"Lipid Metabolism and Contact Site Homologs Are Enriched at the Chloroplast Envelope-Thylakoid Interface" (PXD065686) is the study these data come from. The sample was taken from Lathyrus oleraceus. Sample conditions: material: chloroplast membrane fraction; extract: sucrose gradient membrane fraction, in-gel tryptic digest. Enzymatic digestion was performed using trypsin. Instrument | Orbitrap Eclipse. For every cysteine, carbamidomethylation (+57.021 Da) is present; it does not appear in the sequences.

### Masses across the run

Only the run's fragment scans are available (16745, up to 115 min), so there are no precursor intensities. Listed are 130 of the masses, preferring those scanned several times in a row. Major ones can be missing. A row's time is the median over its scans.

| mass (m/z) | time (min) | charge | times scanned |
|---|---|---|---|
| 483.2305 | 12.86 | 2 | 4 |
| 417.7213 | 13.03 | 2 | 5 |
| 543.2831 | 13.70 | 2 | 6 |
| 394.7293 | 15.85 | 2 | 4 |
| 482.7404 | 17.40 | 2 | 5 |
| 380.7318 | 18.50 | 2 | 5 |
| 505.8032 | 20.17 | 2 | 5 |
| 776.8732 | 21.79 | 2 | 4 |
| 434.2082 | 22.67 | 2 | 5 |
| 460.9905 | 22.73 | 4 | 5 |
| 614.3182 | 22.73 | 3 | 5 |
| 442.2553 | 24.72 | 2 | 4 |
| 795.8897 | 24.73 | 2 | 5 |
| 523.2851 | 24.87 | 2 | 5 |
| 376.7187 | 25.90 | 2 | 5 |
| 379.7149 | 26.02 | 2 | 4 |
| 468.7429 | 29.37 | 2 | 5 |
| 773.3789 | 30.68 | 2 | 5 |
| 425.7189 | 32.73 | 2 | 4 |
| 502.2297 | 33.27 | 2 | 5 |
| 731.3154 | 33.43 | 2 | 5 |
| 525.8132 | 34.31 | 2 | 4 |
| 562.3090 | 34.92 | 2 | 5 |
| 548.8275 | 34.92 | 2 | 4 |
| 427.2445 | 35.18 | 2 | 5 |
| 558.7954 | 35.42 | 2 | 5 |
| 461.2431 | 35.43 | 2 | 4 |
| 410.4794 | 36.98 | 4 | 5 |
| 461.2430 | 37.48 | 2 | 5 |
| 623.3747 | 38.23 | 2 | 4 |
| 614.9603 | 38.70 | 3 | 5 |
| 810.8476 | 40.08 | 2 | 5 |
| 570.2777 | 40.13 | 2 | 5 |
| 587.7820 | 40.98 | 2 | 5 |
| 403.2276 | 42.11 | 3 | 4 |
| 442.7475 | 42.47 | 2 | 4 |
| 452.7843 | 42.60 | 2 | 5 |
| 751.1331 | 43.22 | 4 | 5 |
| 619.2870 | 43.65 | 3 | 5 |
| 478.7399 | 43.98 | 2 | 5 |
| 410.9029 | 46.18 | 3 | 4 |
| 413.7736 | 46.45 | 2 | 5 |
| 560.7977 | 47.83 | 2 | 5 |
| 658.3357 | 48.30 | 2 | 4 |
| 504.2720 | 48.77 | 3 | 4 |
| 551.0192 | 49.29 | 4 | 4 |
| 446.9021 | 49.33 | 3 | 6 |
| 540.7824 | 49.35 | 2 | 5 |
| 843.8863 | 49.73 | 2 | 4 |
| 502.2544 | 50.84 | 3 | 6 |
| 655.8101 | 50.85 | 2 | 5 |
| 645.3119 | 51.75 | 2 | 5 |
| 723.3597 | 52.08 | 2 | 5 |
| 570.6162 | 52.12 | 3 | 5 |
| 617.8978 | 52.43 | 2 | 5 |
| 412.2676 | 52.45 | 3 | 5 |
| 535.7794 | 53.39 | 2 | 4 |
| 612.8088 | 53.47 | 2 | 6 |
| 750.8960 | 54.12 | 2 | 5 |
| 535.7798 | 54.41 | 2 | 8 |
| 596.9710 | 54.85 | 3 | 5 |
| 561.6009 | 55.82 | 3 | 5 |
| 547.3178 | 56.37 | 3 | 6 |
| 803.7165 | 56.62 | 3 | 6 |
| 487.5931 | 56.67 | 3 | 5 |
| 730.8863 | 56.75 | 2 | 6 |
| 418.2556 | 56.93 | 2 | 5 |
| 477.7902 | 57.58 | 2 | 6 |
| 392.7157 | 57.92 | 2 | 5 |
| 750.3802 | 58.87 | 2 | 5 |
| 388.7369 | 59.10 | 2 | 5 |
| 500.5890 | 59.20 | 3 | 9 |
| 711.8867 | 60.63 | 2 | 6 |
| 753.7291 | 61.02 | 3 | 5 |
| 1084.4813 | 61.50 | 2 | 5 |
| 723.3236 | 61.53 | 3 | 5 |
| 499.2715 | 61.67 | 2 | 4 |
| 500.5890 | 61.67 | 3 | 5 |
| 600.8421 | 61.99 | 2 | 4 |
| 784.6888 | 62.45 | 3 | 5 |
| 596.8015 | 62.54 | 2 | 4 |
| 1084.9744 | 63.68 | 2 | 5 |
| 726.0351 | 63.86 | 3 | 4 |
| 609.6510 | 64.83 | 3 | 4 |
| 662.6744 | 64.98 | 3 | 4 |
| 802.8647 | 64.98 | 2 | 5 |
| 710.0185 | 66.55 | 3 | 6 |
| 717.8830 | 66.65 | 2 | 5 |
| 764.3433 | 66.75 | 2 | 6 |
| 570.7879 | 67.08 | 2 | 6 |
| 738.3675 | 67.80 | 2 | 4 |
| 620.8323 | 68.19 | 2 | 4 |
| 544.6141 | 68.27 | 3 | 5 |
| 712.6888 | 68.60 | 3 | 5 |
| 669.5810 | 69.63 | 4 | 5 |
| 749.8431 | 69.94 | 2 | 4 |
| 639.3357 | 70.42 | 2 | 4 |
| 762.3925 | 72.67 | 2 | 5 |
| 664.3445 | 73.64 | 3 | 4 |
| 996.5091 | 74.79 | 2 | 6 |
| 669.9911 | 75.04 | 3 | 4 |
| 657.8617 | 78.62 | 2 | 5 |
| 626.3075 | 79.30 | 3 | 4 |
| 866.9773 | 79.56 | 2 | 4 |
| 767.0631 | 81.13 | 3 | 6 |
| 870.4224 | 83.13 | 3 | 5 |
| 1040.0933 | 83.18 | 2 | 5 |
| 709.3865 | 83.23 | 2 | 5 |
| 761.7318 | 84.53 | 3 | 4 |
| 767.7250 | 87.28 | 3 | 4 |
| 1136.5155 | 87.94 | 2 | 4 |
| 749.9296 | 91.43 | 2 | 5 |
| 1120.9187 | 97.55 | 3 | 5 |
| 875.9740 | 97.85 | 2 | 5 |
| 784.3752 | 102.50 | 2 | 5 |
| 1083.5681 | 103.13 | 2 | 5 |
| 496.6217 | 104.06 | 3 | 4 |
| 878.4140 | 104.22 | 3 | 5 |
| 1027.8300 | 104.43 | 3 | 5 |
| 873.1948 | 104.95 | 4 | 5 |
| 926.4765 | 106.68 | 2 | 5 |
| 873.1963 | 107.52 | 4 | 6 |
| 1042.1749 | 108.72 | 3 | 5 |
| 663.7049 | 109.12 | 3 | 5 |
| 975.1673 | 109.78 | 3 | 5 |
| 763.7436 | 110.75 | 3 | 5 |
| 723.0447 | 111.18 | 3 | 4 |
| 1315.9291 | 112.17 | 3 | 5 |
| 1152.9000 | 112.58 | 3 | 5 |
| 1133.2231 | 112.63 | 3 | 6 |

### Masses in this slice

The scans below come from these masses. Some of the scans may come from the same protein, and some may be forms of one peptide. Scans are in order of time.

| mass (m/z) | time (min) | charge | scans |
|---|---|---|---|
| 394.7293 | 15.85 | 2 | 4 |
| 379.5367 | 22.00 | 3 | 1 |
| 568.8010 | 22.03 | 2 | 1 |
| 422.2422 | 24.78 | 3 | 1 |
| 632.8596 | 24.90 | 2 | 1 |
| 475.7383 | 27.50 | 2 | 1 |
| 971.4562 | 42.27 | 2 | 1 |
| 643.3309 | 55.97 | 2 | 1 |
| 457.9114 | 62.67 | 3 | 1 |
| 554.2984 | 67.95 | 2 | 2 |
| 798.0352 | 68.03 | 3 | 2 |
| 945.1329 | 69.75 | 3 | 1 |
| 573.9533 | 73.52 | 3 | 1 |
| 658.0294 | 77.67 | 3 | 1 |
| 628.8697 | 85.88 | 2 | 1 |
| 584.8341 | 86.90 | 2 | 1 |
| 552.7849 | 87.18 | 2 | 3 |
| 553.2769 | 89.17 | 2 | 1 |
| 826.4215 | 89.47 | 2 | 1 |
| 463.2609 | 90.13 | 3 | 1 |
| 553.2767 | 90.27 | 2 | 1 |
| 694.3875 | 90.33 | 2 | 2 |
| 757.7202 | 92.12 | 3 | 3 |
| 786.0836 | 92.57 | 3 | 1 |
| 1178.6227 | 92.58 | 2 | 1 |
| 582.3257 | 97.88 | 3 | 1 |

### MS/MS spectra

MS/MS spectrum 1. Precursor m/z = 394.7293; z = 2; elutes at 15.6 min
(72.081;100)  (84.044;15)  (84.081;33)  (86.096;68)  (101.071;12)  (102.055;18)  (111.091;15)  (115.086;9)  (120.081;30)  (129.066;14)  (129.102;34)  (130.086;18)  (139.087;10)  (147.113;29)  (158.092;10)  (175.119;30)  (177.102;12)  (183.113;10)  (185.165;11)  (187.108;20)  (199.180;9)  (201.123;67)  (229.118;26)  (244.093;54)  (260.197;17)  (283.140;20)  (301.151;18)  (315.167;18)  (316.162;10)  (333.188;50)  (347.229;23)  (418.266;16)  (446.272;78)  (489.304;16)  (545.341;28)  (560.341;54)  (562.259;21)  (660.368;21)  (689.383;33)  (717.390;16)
Explained peaks: 72.08 (imm. V), 86.10 (imm. L/I), 201.12 (a2), 560.34 (y6), 129.10 (y1-H2O), 84.08 (imm. K-NH3), 689.38 (y7), 147.11 (y1), 229.12 (b2), 347.23 (y3), 301.15 (int(AAAS)), 102.06 (imm. E), 130.09 (y1-NH3), 260.20 (y2), 489.30 (y5), 418.27 (y4), 84.04 (imm. E-H2O)
Plausible peptides:
#1 VEAAASIK: very strong, 99%

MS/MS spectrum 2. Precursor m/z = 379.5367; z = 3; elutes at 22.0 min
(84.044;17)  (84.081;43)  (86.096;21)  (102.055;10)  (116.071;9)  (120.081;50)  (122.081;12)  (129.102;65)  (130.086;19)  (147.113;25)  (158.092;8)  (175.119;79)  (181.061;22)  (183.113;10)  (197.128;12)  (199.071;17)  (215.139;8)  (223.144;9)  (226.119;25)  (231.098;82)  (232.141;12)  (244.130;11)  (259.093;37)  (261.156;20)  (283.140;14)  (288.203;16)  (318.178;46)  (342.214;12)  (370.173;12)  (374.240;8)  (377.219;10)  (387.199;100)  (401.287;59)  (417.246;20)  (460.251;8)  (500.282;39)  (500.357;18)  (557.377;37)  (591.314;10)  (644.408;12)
Explained peaks: 129.10 (y1-H2O), 120.08 (imm. F), 318.18 (y3), 84.08 (imm. K-NH3), 147.11 (y1), 417.25 (y4), 261.16 (y2), 130.09 (y1-NH3), 84.04 (imm. E-H2O), 244.13 (y2-NH3), 377.22 (b3), 591.31 (b5), 102.06 (imm. E)
Plausible peptides:
#1 KTFVDEVGNK: very strong, 99%

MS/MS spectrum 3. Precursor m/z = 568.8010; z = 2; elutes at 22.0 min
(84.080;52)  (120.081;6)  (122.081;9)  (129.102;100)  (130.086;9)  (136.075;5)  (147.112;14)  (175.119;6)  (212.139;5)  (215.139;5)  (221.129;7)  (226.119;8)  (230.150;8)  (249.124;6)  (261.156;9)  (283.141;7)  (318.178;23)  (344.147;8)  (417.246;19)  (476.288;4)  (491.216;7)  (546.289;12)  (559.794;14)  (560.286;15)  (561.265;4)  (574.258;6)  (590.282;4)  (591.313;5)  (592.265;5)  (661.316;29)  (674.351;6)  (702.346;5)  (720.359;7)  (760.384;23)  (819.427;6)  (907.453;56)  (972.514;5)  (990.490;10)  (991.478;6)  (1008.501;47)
The same neutral mass as scan 2, in a different charge state and at about the same time. Shared peaks include that scan's b5, y1, y2, y3 and y4.
Explained peaks: 129.10 (y1-H2O), 907.45 (y8), 84.08 (imm. K-NH3), 1008.50 (y9), 661.32 (y6), 760.38 (y7), 318.18 (y3), 417.25 (y4), 560.29 (precursor-NH3++), 559.79 (precursor-H2O++), 147.11 (y1), 546.29 (y5), 990.49 (b9), 130.09 (y1-NH3), 261.16 (y2), 230.15 (b2), 344.15 (int(VDE)), 720.36 (b6), 491.22 (int(FVDE)), 221.13 (int(TF-CO)), 819.43 (b7), 120.08 (imm. F), 249.12 (int(TF)), 991.48 (y9-NH3), 591.31 (b5), 702.35 (b6-H2O), 212.14 (b2-H2O), 476.29 (b4)
Plausible peptides:
#1 KTFVDEVGNK: very strong, 99%

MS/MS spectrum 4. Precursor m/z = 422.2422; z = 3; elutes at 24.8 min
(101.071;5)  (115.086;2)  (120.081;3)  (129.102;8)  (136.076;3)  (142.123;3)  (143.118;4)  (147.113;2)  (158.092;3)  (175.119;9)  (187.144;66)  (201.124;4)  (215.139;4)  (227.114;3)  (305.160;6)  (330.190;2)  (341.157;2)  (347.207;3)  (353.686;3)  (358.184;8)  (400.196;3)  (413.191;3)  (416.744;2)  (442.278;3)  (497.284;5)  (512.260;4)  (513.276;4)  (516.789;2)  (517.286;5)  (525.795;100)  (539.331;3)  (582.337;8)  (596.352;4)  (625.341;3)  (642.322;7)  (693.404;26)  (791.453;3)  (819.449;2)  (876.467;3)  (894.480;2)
Explained peaks: 525.80 (y11++), 187.14 (a2), 693.40 (y7), 175.12 (y1), 582.34 (y12++), 358.18 (int(GGSR)), 497.28 (y10++), 596.35 (y6), 215.14 (b2), 347.21 (y7++), 539.33 (y5), 442.28 (y4), 158.09 (y1-NH3), 416.74 (y8-NH3++), 516.79 (y11-H2O++)
Plausible peptides:
#1 TLGGSRPGPPIGR: very strong, 99%

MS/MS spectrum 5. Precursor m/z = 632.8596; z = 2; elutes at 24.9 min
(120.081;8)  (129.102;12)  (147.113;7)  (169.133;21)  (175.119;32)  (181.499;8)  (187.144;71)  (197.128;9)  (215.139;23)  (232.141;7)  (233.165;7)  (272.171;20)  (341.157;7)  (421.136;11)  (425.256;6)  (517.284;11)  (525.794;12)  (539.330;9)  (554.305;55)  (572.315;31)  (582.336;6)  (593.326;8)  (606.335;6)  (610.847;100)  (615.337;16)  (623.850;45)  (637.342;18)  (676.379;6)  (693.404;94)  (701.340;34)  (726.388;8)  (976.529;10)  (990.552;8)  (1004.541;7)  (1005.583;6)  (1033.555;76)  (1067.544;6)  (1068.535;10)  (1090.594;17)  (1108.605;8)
Same neutral mass as scan 4, at another charge and at about the same time. Recurring here: that scan's b2, y1, y5, y7, y11++ and y12++.
Explained peaks: 693.40 (y7), 1033.56 (y11-NH3), 187.14 (a2), 554.31 (b6-H2O), 623.85 (precursor-H2O++), 175.12 (y1), 572.32 (b6), 215.14 (b2), 1090.59 (b12), 525.79 (y11++), 976.53 (y10-NH3), 539.33 (y5), 197.13 (b2-H2O), 726.39 (b8), 232.14 (y2), 676.38 (y7-NH3), 582.34 (y12++), 425.26 (y8++)
Plausible peptides:
#1 TLGGSRPGPPIGR: very strong, 99%

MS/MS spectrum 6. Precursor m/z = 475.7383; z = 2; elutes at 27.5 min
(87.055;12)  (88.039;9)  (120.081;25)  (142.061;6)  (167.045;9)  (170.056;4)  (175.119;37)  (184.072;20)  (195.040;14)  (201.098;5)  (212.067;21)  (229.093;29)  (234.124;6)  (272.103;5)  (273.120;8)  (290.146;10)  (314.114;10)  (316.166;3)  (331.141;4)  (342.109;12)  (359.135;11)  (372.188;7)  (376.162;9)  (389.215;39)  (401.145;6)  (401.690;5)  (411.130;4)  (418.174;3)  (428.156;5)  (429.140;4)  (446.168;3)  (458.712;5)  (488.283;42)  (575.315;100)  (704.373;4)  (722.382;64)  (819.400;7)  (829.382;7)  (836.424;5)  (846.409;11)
Explained peaks: 575.32 (y5), 722.38 (y6), 488.28 (y4), 389.22 (y3), 175.12 (y1), 229.09 (b2), 120.08 (imm. F), 212.07 (b2-NH3), 87.06 (a1), 359.14 (b3-NH3), 290.15 (y2), 376.16 (b3), 88.04 (imm. D), 273.12 (y2-NH3), 819.40 (y7-NH3), 372.19 (y3-NH3), 201.10 (a2), 836.42 (y7), 704.37 (y6-H2O), 446.17 (b4-NH3)
Plausible peptides:
#1 NNFSVVDR: very strong, 99%

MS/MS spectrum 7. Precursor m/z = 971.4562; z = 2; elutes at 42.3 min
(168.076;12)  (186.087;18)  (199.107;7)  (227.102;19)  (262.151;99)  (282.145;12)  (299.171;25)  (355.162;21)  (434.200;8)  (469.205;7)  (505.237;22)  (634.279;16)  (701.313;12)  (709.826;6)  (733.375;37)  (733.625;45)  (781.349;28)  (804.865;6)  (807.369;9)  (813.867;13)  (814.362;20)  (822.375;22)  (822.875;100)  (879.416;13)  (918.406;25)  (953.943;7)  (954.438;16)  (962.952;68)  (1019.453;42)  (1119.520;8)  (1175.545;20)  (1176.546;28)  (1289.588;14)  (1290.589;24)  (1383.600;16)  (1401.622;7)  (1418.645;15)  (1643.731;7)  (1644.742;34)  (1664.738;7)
Explained peaks: 262.15 (y2), 962.95 (precursor-NH3++), 1019.45 (y9), 1176.55 (y11 isotope), 781.35 (y7), 918.41 (y8), 299.17 (b3), 505.24 (y5), 822.38 (y15++), 355.16 (int(PEQ)), 814.36 (y15-NH3++ isotope), 1175.55 (y11), 227.10 (int(PE)), 186.09 (b2), 634.28 (y6), 1289.59 (y12), 813.87 (y15-NH3++), 282.15 (b3-NH3), 168.08 (b2-H2O), 807.37 (b8-NH3), 434.20 (y4), 1643.73 (y15), 199.11 (int(PE-CO)), 469.21 (int(PEQN))
Plausible peptides:
#1 QGLPEQNGVTHFEAGDSR: very strong, 98%

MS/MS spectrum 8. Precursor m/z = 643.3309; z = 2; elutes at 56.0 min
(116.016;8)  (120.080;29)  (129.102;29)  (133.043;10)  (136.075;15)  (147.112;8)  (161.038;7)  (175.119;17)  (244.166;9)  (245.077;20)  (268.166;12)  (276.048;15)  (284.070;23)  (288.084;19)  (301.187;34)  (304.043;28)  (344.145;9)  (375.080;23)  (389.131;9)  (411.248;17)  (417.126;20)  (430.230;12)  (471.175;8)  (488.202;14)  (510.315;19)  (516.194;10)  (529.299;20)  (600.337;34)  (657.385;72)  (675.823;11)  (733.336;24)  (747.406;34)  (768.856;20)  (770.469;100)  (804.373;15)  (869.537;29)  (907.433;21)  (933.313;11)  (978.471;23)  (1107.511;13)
Explained peaks: 770.47 (y6), 657.39 (y5), 869.54 (y7), 120.08 (imm. F), 417.13 (b4), 510.32 (y4), 288.08 (b3), 175.12 (y1), 411.25 (y3), 488.20 (a5), 516.19 (b5), 389.13 (a4), 344.15 (int(DEV))
Plausible peptides:
#1 GDDEVIFVHVR: very strong, 99%

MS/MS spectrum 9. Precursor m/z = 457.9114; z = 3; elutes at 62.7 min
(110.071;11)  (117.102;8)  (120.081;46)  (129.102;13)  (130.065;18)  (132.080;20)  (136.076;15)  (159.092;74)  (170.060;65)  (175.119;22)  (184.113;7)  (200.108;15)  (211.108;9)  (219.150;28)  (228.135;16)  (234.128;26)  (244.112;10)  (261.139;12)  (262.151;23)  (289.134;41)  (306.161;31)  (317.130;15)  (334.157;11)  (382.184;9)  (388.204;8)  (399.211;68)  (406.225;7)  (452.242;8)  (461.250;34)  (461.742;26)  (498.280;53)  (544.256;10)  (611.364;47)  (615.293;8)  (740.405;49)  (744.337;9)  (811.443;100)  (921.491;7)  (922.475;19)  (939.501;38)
Explained peaks: 811.44 (y7), 159.09 (imm. W), 399.21 (y3), 498.28 (y4), 740.41 (y6), 611.36 (y5), 120.08 (imm. F), 939.50 (y8), 461.25 (y8-H2O++), 306.16 (a2), 461.74 (y8-NH3++), 262.15 (y2), 175.12 (y1), 922.48 (y8-NH3), 228.14 (int(VQ)), 200.11 (y3++), 110.07 (imm. H), 334.16 (b2), 544.26 (b4-NH3), 382.18 (y3-NH3), 744.34 (b6-NH3), 615.29 (b5-NH3), 921.49 (y8-H2O), 406.23 (y7++)
Plausible peptides:
#1 WFVQAELVHSR: very strong, 99%

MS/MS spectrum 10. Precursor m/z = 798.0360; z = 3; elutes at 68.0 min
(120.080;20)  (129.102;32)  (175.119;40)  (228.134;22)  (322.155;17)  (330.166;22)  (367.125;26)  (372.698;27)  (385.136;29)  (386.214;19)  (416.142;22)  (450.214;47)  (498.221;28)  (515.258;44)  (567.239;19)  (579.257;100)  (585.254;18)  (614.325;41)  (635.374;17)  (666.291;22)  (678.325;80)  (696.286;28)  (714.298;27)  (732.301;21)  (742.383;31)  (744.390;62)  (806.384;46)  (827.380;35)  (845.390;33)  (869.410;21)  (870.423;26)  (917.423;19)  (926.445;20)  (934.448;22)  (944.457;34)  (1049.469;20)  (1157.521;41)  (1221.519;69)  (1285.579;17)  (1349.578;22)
Explained peaks: 579.26 (y4), 678.33 (y5), 1221.52 (y10), 450.21 (y3), 806.38 (y6), 515.26 (y4-CH4SO), 614.33 (y5-CH4SO), 1157.52 (y10-CH4SO), 175.12 (y1), 827.38 (b8-H2O), 944.46 (b9), 845.39 (b8), 742.38 (y6-CH4SO), 385.14 (b4-H2O), 498.22 (b5-H2O), 714.30 (b7-H2O), 666.29 (y11-H2O++), 416.14 (int(QGDD)), 1349.58 (y11), 934.45 (y7), 330.17 (int(LSE)), 228.13 (int(VQ)), 732.30 (b7), 926.45 (b9-H2O), 1049.47 (y8), 386.21 (y3-CH4SO), 917.42 (y7-NH3), 585.25 (b6-H2O), 322.16 (y2), 1285.58 (y11-CH4SO)
Plausible peptides:
#1 EDGTLSEIVVQGDDQQVEQM[+15.9949]R: very strong, 99%

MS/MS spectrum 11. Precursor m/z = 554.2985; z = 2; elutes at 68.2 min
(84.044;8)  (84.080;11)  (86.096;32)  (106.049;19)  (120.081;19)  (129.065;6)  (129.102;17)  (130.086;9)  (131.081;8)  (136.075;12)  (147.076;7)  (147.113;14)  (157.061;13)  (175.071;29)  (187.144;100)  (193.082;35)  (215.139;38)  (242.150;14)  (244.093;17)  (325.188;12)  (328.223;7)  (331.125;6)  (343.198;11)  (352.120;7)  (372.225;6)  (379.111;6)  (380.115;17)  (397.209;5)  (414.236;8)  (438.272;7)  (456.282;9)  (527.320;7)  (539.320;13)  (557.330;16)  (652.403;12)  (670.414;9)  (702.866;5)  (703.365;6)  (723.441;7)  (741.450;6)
Explained peaks: 187.14 (a2), 215.14 (b2), 193.08 (y2), 86.10 (imm. L/I), 175.07 (y2-H2O), 106.05 (y1), 557.33 (b5), 242.15 (int(IQ)), 539.32 (b5-H2O), 325.19 (int(IQT-H2O)), 652.40 (b6-H2O), 343.20 (int(IQT)), 456.28 (b4), 670.41 (b6), 414.24 (int(QTLA)), 84.04 (imm. Q-NH3), 723.44 (b7-H2O), 328.22 (b3), 438.27 (b4-H2O), 741.45 (b7)
Plausible peptides:
#1 TIIQTLASSSS: very strong, 99%

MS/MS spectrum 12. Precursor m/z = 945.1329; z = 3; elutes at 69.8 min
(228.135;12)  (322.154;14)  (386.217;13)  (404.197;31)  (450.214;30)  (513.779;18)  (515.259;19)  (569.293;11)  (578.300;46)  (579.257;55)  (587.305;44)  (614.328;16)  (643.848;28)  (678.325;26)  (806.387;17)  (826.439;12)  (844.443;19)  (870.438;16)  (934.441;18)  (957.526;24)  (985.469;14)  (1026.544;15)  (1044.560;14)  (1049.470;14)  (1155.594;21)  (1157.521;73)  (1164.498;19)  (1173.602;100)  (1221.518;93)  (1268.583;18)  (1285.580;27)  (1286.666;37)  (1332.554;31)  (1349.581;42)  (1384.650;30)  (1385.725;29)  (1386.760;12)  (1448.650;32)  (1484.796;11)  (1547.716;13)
Relative to scan 10, this peptide measures about 441.29 Da heavier. The peaks in common include scan 10's y3, y4, y5, y6, y7, y8, y10 and y11. Moved by the same mass: that scan's b7 to 1173.60 (b11 here).
Explained peaks: 1173.60 (b11), 1221.52 (y10), 1157.52 (y10-CH4SO), 579.26 (y4), 578.30 (b11-H2O++), 587.31 (b11++), 1349.58 (y11), 1448.65 (y12), 1332.55 (y11-NH3), 450.21 (y3), 1384.65 (y12-CH4SO), 643.85 (b12++), 1285.58 (y11-CH4SO), 678.33 (y5), 957.53 (b9), 1155.59 (b11-H2O), 844.44 (b8), 1164.50 (y9), 515.26 (y4-CH4SO), 513.78 (b10-H2O++), 934.44 (y7), 806.39 (y6), 614.33 (y5-CH4SO), 1026.54 (b10-H2O), 1044.56 (b10), 985.47 (y8-CH4SO), 322.15 (y2), 1049.47 (y8), 1547.72 (y13), 386.22 (y3-CH4SO), 826.44 (b8-H2O), 228.14 (int(VQ))
Plausible peptides:
#1 LTVKEDGTLSEIVVQGDDQQVEQM[+15.9949]R: very strong, 99%

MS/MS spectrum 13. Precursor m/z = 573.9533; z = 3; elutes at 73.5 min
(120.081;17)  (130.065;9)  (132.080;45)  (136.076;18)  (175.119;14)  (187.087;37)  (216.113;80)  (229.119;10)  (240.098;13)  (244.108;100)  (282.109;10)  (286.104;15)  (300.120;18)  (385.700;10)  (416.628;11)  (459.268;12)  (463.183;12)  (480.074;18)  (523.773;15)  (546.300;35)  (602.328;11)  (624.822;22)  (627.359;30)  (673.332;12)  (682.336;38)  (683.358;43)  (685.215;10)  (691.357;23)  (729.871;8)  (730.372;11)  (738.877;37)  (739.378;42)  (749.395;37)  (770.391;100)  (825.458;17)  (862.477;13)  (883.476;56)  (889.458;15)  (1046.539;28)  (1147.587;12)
Explained peaks: 244.11 (b2), 770.39 (y7), 216.11 (a2), 883.48 (y8), 683.36 (y6), 739.38 (y13++ isotope), 682.34 (y12++), 738.88 (y13++), 546.30 (y5), 1046.54 (y9), 624.82 (y11++), 136.08 (imm. Y), 523.77 (y9++), 175.12 (y1), 673.33 (y12-H2O++), 459.27 (y4), 1147.59 (y10), 730.37 (y13-H2O++ isotope), 229.12 (int(LD)), 385.70 (y7++), 729.87 (y13-H2O++)
Plausible peptides:
#1 GWLDTTYLSHSGNLR: very strong, 99%

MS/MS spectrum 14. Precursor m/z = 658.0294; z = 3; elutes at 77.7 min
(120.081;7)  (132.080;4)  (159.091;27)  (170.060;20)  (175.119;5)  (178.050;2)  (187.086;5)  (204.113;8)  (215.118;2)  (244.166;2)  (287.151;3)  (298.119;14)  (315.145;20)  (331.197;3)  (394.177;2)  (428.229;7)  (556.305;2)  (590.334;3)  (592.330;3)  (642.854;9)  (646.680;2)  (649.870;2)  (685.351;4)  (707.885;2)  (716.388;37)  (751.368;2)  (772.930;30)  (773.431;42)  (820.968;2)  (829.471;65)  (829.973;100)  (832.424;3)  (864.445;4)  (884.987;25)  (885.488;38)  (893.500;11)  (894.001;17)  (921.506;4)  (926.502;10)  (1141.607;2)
Explained peaks: 829.97 (y15++ isotope), 829.47 (y15++), 773.43 (y14++ isotope), 885.49 (y16-NH3++ isotope), 716.39 (y13++), 772.93 (y14++), 159.09 (imm. W), 884.99 (y16-NH3++), 315.15 (b2), 894.00 (y16++ isotope), 298.12 (b2-NH3), 893.50 (y16++), 926.50 (y9), 642.85 (y12++), 428.23 (b3), 120.08 (imm. F), 175.12 (y1), 592.33 (y11++), 287.15 (a2)
Plausible peptides:
#1 WQLIFTTRPGTASPIQR: very strong, 99%

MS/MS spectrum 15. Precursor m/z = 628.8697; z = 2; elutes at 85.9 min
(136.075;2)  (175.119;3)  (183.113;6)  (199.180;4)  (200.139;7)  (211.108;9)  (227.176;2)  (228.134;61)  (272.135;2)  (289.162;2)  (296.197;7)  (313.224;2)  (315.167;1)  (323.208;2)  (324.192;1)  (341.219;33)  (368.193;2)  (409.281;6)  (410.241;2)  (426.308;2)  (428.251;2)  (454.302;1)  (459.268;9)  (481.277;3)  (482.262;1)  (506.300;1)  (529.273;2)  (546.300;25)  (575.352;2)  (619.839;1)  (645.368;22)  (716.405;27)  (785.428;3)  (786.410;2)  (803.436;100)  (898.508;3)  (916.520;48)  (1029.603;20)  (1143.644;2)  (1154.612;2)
Explained peaks: 803.44 (y8), 228.13 (b2), 916.52 (y9), 341.22 (b3), 716.41 (y7), 546.30 (y5), 645.37 (y6), 1029.60 (y10), 211.11 (b2-NH3), 459.27 (y4), 200.14 (a2), 199.18 (int(LL-CO)), 175.12 (y1), 785.43 (y8-H2O), 898.51 (y9-H2O), 1143.64 (y11), 289.16 (y2), 323.21 (b3-H2O), 428.25 (int(NLLS)), 272.14 (y2-NH3), 426.31 (a4), 786.41 (y8-NH3), 313.22 (a3), 529.27 (y5-NH3), 227.18 (int(LL)), 324.19 (b3-NH3), 454.30 (b4), 315.17 (int(AVSG)), 506.30 (y10-H2O++)
Plausible peptides:
#1 LNLLSAVSGLNR: very strong, 99%

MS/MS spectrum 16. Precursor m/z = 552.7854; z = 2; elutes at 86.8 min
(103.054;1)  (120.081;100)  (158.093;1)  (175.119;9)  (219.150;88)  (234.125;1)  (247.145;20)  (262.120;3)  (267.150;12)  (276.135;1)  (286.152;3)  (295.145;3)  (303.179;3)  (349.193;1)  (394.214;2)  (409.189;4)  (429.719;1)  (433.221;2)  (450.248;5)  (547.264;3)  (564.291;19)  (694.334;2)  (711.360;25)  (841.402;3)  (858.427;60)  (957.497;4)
Explained peaks: 120.08 (imm. F), 219.15 (a2), 858.43 (y6), 711.36 (y5), 247.15 (b2), 564.29 (y4), 267.15 (int(FF-CO)), 175.12 (y1), 450.25 (y3), 409.19 (int(FFN)), 957.50 (y7), 286.15 (y2-NH3), 295.15 (int(FF)), 547.26 (y4-NH3), 841.40 (y6-NH3), 303.18 (y2), 262.12 (int(FN)), 433.22 (y3-NH3), 394.21 (b3), 694.33 (y5-NH3), 234.13 (int(FN-CO)), 276.14 (int(FQ)), 158.09 (y1-NH3), 429.72 (y6++)
Plausible peptides:
#1 FVFFNFQR: very strong, 99%

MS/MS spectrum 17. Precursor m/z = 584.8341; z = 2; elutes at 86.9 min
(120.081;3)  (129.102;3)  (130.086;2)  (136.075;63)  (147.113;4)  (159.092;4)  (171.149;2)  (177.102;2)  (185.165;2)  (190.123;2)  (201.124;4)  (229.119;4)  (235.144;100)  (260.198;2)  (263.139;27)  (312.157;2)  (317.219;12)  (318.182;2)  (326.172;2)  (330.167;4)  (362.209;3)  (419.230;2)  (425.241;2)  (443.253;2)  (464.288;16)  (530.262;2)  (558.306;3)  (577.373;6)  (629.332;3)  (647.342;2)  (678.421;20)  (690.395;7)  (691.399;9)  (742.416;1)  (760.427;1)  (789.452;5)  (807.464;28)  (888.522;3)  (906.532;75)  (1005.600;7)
Explained peaks: 235.14 (a2), 906.53 (y8), 136.08 (imm. Y), 807.46 (y7), 263.14 (b2), 678.42 (y6), 464.29 (y4), 317.22 (y3), 1005.60 (y9), 577.37 (y5), 789.45 (y7-H2O), 229.12 (int(VE)), 201.12 (int(VE-CO)), 330.17 (int(VET)), 147.11 (y1), 120.08 (imm. F), 888.52 (y8-H2O), 362.21 (b3), 129.10 (y1-H2O), 312.16 (int(VET-H2O)), 260.20 (y2), 443.25 (int(VETL)), 130.09 (y1-NH3), 318.18 (int(LFG)), 419.23 (int(TLFG))
Plausible peptides:
#1 YVVETLFGLK: very strong, 99%

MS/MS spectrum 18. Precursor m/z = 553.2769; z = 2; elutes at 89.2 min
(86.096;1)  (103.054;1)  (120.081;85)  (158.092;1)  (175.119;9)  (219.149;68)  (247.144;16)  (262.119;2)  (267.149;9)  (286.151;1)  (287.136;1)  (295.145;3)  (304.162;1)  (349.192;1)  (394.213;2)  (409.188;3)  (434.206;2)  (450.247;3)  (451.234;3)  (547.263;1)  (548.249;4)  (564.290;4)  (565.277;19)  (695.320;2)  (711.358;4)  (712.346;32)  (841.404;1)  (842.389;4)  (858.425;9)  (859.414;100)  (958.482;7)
Against scan 16, this peptide measures about 0.98 Da heavier. The peaks in common include that scan's b2, b3 and y1. Shifted by that mass: scan 16's y2 to 304.16, y3 to 451.23, y4 to 565.28, y5 to 712.35, y6 to 859.41.
Explained peaks: 859.41 (y6), 120.08 (imm. F), 219.15 (a2), 712.35 (y5), 565.28 (y4), 247.14 (b2), 267.15 (int(FF-CO)), 175.12 (y1), 958.48 (y7), 842.39 (y6-NH3), 548.25 (y4-NH3), 451.23 (y3), 409.19 (int(FFN)), 295.15 (int(FF)), 262.12 (int(FN)), 695.32 (y5-NH3), 394.21 (b3), 434.21 (y3-NH3), 304.16 (y2), 158.09 (y1-NH3), 286.15 (y2-H2O), 547.26 (y4-H2O), 287.14 (y2-NH3)
Plausible peptides:
#1 FVFFNFQ[+0.9840]R: very strong, 99%

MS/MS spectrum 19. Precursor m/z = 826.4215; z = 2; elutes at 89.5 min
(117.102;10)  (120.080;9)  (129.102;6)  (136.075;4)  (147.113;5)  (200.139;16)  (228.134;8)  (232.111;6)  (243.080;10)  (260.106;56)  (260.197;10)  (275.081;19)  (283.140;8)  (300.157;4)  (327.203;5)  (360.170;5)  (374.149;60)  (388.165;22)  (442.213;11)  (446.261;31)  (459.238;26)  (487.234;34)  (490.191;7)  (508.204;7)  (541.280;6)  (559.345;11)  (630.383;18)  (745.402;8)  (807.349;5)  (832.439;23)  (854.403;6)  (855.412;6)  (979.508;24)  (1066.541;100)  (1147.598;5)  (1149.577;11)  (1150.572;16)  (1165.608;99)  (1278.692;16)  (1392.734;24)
Explained peaks: 1066.54 (y10), 1165.61 (y11), 374.15 (b3), 260.11 (b2), 487.23 (b4), 446.26 (y4), 459.24 (a4), 1392.73 (y13), 979.51 (y9), 832.44 (y8), 388.17 (int(CNI)), 275.08 (int(CN)), 630.38 (y6), 1278.69 (y12), 200.14 (int(NI-CO)), 559.35 (y5), 260.20 (y2), 120.08 (imm. F), 745.40 (y7), 228.13 (int(NI)), 129.10 (y1-H2O), 232.11 (a2), 147.11 (y1), 1147.60 (y11-H2O), 327.20 (int(NIV)), 300.16 (int(DAI))
Plausible peptides:
#1 VCNIVSFSDAIGELK: very strong, 99%

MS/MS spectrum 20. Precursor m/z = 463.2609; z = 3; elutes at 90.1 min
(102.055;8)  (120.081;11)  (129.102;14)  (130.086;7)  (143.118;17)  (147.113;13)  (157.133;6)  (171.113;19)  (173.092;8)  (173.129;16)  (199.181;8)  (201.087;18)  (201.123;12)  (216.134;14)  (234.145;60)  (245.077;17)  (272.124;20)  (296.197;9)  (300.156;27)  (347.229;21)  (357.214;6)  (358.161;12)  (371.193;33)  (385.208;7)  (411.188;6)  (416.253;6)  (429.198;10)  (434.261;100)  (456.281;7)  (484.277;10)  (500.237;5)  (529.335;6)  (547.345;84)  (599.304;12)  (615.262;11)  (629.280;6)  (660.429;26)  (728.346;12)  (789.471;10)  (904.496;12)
Explained peaks: 434.26 (y4), 547.35 (y5), 234.15 (y2), 371.19 (b4), 300.16 (b3), 660.43 (y6), 347.23 (y3), 272.12 (int(AEA)), 171.11 (b2), 201.09 (int(AE)), 143.12 (a2), 245.08 (int(DE)), 173.13 (int(IS-CO)), 216.13 (y2-H2O), 129.10 (y1-H2O), 147.11 (y1), 904.50 (y8), 728.35 (b7), 599.30 (b6), 358.16 (int(IDE)), 201.12 (int(IS)), 429.20 (int(EAID)), 789.47 (y7), 484.28 (b5), 173.09 (int(AE-CO)), 102.06 (imm. E), 385.21 (int(AEAI)), 456.28 (a5), 130.09 (y1-NH3), 416.25 (y4-H2O), 529.34 (y5-H2O)
Plausible peptides:
#1 VAEAIDELISLSK: very strong, 99%

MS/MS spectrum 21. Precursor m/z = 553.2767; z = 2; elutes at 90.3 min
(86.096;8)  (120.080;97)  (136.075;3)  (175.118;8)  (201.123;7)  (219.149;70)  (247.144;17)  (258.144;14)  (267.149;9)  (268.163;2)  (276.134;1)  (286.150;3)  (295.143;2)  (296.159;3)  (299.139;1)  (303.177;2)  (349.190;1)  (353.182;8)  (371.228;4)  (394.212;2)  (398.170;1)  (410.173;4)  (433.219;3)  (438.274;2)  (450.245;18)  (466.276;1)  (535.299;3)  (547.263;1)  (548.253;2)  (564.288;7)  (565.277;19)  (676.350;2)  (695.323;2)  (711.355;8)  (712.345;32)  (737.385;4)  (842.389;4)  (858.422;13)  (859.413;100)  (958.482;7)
The same precursor as scan 18. A modification may sit on another residue here, which would move the fragments between the two sites. Shared peaks include that scan's b2, b3, y1, y4, y5, y6 and y7.
Explained peaks: 859.41 (y6), 120.08 (imm. F), 219.15 (a2), 712.35 (y5), 565.28 (y4), 450.25 (y3), 247.14 (b2), 267.15 (int(FF-CO)), 175.12 (y1), 958.48 (y7), 410.17 (int(FFN[+0.9840])), 842.39 (y6-NH3), 286.15 (y2-NH3), 433.22 (y3-NH3), 295.14 (int(FF)), 303.18 (y2), 548.25 (y4-NH3), 695.32 (y5-NH3), 394.21 (b3), 547.26 (y4-H2O), 276.13 (int(FQ))
Plausible peptides:
#1 FVFFN[+0.9840]FQR: strong, 95%

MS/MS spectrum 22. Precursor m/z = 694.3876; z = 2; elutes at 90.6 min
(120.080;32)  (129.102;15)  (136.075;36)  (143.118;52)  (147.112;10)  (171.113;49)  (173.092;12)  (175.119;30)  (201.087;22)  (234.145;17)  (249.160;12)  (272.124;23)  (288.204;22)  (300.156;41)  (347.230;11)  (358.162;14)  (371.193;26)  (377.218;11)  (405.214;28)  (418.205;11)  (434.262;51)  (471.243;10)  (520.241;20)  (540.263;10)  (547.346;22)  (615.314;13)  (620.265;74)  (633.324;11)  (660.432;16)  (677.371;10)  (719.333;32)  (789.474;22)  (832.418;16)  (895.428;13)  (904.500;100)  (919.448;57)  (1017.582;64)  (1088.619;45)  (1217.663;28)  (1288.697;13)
Same neutral mass as scan 20, at another charge and at about the same time. Recurring here: scan 20's y1, y2, y3, y4, y5, y6, y7 and y8.
Explained peaks: 904.50 (y8), 1017.58 (y9), 143.12 (a2), 434.26 (y4), 171.11 (b2), 1088.62 (y10), 300.16 (b3), 1217.66 (y11), 371.19 (b4), 272.12 (int(AEA)), 789.47 (y7), 201.09 (int(AE)), 547.35 (y5), 234.15 (y2), 660.43 (y6), 129.10 (y1-H2O), 358.16 (int(IDE)), 1288.70 (y12), 173.09 (int(AE-CO)), 347.23 (y3), 471.24 (int(IDEL)), 147.11 (y1)
Plausible peptides:
#1 VAEAIDELISLSK: very strong, 99%

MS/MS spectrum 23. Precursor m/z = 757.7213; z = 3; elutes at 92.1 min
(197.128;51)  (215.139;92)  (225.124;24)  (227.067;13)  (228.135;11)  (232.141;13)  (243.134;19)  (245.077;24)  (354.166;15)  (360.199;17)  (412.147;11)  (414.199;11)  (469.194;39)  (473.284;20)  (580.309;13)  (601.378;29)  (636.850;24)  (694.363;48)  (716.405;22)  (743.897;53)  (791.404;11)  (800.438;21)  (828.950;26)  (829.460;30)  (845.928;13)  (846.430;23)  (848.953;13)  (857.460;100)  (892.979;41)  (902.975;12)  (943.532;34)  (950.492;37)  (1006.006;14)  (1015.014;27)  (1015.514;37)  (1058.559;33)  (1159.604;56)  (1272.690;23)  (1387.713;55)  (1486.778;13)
Explained peaks: 857.46 (y16++), 215.14 (a2), 1159.60 (y10), 1387.71 (y12), 743.90 (y13++), 694.36 (y12++), 892.98 (y17++), 469.19 (b4-H2O), 950.49 (y18++), 1015.51 (y19++ isotope), 943.53 (y8), 1058.56 (y9), 601.38 (y5), 1015.01 (y19++), 828.95 (y15++), 636.85 (y11++), 245.08 (int(ED)), 225.12 (b2-H2O), 1272.69 (y11), 716.41 (y6), 800.44 (y14++), 473.28 (y4), 243.13 (b2), 360.20 (y3), 354.17 (b3-H2O), 1006.01 (y19-H2O++), 848.95 (y16-NH3++), 232.14 (y2), 1486.78 (y13), 580.31 (y10++), 227.07 (int(ED-H2O)), 228.14 (int(NL))
Plausible peptides:
#1 ELEDAGGLVDLTDNLDKLQGR: very strong, 99%

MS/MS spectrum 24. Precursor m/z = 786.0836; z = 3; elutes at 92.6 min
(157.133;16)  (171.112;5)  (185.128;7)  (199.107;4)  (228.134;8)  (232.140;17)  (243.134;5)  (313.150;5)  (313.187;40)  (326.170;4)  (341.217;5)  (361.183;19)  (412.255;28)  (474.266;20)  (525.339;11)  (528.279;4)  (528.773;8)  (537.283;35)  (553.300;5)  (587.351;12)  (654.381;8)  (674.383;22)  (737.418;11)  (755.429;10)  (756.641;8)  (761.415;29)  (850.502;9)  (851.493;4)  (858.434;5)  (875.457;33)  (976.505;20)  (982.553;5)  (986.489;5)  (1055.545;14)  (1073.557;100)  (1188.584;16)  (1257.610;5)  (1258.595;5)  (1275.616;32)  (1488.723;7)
Explained peaks: 1073.56 (y10), 313.19 (b3), 537.28 (y10++), 875.46 (y8), 1275.62 (y12), 761.42 (y7), 412.26 (b4), 674.38 (y6), 474.27 (y4), 976.51 (y9), 361.18 (y3), 232.14 (y2), 1188.58 (y11), 157.13 (a2), 1055.55 (y10-H2O), 587.35 (y5), 737.42 (b7-H2O), 525.34 (b5), 755.43 (b7), 850.50 (b8-H2O), 528.77 (y10-NH3++), 228.13 (int(QV)), 654.38 (b6), 1488.72 (y15), 185.13 (b2), 982.55 (b10), 171.11 (int(LG)), 243.13 (int(LE)), 1258.60 (y12-NH3), 1257.61 (y12-H2O), 313.15 (int(PTN)), 858.43 (y8-NH3), 341.22 (int(IQV)), 199.11 (int(PT)), 851.49 (b8-NH3), 528.28 (y10-H2O++)
Plausible peptides:
#1 AIQVLETLGGVSDPTNSSLIEGR: very strong, 99%

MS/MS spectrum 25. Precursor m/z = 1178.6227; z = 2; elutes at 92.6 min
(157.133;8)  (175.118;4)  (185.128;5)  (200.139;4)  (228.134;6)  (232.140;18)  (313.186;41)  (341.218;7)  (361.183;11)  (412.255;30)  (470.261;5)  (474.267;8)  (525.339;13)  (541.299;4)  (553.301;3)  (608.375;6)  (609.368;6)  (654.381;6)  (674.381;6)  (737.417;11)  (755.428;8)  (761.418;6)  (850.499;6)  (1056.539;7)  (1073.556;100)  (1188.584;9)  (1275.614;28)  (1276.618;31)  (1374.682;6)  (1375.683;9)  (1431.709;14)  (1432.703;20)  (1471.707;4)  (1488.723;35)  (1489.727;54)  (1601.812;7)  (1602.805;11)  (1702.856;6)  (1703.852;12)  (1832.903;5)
Same neutral mass as scan 24, in a different charge state and at about the same time. Recurring here: scan 24's y3, y4, y6, y7, y10, y11, y12 and y15.
Explained peaks: 1073.56 (y10), 1489.73 (y15 isotope), 313.19 (b3), 1488.72 (y15), 1276.62 (y12 isotope), 412.26 (b4), 1275.61 (y12), 1432.70 (y14 isotope), 232.14 (y2), 1431.71 (y14), 525.34 (b5), 1703.85 (y17 isotope), 1602.81 (y16 isotope), 361.18 (y3), 737.42 (b7-H2O), 1188.58 (y11), 1375.68 (y13 isotope), 474.27 (y4), 755.43 (b7), 157.13 (a2), 341.22 (int(IQV)), 1601.81 (y16), 1056.54 (y10-NH3), 1374.68 (y13), 850.50 (b8-H2O), 228.13 (int(QV)), 761.42 (y7), 654.38 (b6), 674.38 (y6), 1702.86 (y17), 185.13 (b2), 470.26 (int(QVLE)), 200.14 (int(QV-CO)), 1471.71 (y15-NH3), 175.12 (y1)
Plausible peptides:
#1 AIQVLETLGGVSDPTNSSLIEGR: very strong, 99%

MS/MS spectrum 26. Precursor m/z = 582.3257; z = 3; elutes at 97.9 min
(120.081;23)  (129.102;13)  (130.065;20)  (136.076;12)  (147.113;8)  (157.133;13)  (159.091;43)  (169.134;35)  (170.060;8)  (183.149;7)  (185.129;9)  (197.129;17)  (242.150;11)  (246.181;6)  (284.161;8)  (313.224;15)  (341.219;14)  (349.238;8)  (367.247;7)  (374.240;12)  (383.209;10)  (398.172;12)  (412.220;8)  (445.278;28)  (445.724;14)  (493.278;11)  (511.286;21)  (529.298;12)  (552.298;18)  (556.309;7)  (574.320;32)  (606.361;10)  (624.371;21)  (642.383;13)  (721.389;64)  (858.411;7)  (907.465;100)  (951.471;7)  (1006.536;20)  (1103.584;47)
Explained peaks: 907.47 (y8), 721.39 (y7), 1103.58 (y10), 159.09 (imm. W), 169.13 (int(PV-CO)), 574.32 (y6), 445.28 (y5), 120.08 (imm. F), 624.37 (b7-H2O), 511.29 (b6-H2O), 1006.54 (y9), 552.30 (y10++), 197.13 (int(PV)), 313.22 (a4), 341.22 (b4), 445.72 (y8-NH3++), 642.38 (b7), 157.13 (a2), 129.10 (y1-H2O), 529.30 (b6), 374.24 (y4), 242.15 (b3), 383.21 (int(PVW)), 185.13 (b2), 147.11 (y1), 556.31 (y6-H2O), 246.18 (y2)
Plausible peptides:
#1 LAGVSTIPVWFEAGAVK: very strong, 99%

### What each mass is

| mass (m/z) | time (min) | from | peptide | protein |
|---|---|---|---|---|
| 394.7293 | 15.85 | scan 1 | VEAAASIK | Plastid-lipid-associated protein 12 (A0A9D5A8M4) |
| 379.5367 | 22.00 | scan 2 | KTFVDEVGNK | Protein COFACTOR ASSEMBLY OF COMPLEX C SUBUNIT B ccb1 (A0A9D4Y0G2) |
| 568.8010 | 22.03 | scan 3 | KTFVDEVGNK | Protein COFACTOR ASSEMBLY OF COMPLEX C SUBUNIT B ccb1 (A0A9D4Y0G2) |
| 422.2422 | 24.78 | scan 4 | TLGGSRPGPPIGR | Plastid-lipid-associated protein 6 (A0A9D5A532) |
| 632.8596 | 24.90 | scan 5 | TLGGSRPGPPIGR | Plastid-lipid-associated protein 6 (A0A9D5A532) |
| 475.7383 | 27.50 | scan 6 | NNFSVVDR | Protein COFACTOR ASSEMBLY OF COMPLEX C SUBUNIT B ccb1 (A0A9D4Y0G2) |
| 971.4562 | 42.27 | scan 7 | QGLPEQNGVTHFEAGDSR | Photosystem I reaction center subunit V, chloroplastic (A0A9D4WYF2) |
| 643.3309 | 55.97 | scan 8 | GDDEVIFVHVR | Plastid-lipid-associated protein 12 (A0A9D5A8M4) |
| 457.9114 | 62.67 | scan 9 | WFVQAELVHSR | Chlorophyll a-b binding protein, chloroplastic (A0A9D5AG01) |
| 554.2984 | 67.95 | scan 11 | TIIQTLASSSS | Chlorophyll a-b binding protein, chloroplastic (A0A9D5AG01) |
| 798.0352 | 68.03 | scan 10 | EDGTLSEIVVQGDDQQVEQM[+15.9949]R | Protein COFACTOR ASSEMBLY OF COMPLEX C SUBUNIT B ccb1 (A0A9D4Y0G2) |
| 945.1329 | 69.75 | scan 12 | LTVKEDGTLSEIVVQGDDQQVEQM[+15.9949]R | Protein COFACTOR ASSEMBLY OF COMPLEX C SUBUNIT B ccb1 (A0A9D4Y0G2) |
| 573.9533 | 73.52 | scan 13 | GWLDTTYLSHSGNLR | Plastid-lipid-associated protein 12 (A0A9D5A8M4) |
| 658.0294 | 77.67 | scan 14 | WQLIFTTRPGTASPIQR | Plastid-lipid-associated protein 12 (A0A9D5A8M4) |
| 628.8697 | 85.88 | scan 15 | LNLLSAVSGLNR | Plastid-lipid-associated protein 6 (A0A9D5A532) |
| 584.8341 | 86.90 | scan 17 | YVVETLFGLK | Plastid-lipid-associated protein 12 (A0A9D5A8M4) |
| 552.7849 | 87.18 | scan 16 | FVFFNFQR | Photosystem I reaction center subunit V, chloroplastic (A0A9D4WYF2) |
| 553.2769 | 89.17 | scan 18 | FVFFNFQ[+0.9840]R | Photosystem I reaction center subunit V, chloroplastic (A0A9D4WYF2) |
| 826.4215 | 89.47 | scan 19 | VCNIVSFSDAIGELK | Plastid-lipid-associated protein 12 (A0A9D5A8M4) |
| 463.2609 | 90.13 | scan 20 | VAEAIDELISLSK | Plastid-lipid-associated protein 12 (A0A9D5A8M4) |
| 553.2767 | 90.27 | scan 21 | FVFFN[+0.9840]FQR | Photosystem I reaction center subunit V, chloroplastic (A0A9D4WYF2) |
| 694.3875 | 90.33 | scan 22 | VAEAIDELISLSK | Plastid-lipid-associated protein 12 (A0A9D5A8M4) |
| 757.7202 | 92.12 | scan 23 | ELEDAGGLVDLTDNLDKLQGR | Plastid-lipid-associated protein 6 (A0A9D5A532) |
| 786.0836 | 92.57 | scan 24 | AIQVLETLGGVSDPTNSSLIEGR | Plastid-lipid-associated protein 12 (A0A9D5A8M4) |
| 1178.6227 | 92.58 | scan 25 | AIQVLETLGGVSDPTNSSLIEGR | Plastid-lipid-associated protein 12 (A0A9D5A8M4) |
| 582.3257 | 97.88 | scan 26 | LAGVSTIPVWFEAGAVK | Chlorophyll a-b binding protein, chloroplastic (A0A9D5AG01) |

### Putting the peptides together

- Scans 1, 8, 13, 14, 17, 19, 20, 22, 24 and 25: 8 peptides of Plastid-lipid-associated protein 12 (KIW84_066462, A0A9D5A8M4). These scans cover residues 74-113, 136-158, 196-210, 242-254, 303-312 and 367-377 of its 382 residues.
- Scans 2, 3, 6, 10 and 12: 4 peptides of Protein COFACTOR ASSEMBLY OF COMPLEX C SUBUNIT B ccb1 (KIW84_033119, A0A9D4Y0G2). These scans cover residues 108-117, 133-140 and 214-238 of its 257 residues.
- Scans 4, 5, 15 and 23: 3 peptides of Plastid-lipid-associated protein 6 (KIW84_063637, A0A9D5A532). These scans cover residues 77-88, 106-126 and 139-151 of its 272 residues.
- Scans 7, 16, 18 and 21: 2 peptides of Photosystem I reaction center subunit V, chloroplastic (KIW84_056487, A0A9D4WYF2). These scans cover residues 117-124 and 130-147 of its 196 residues.
- Scans 9, 11 and 26: 3 peptides of Chlorophyll a-b binding protein, chloroplastic (KIW84_051475, A0A9D5AG01). These scans cover residues 95-105, 122-138 and 257-267 of its 267 residues.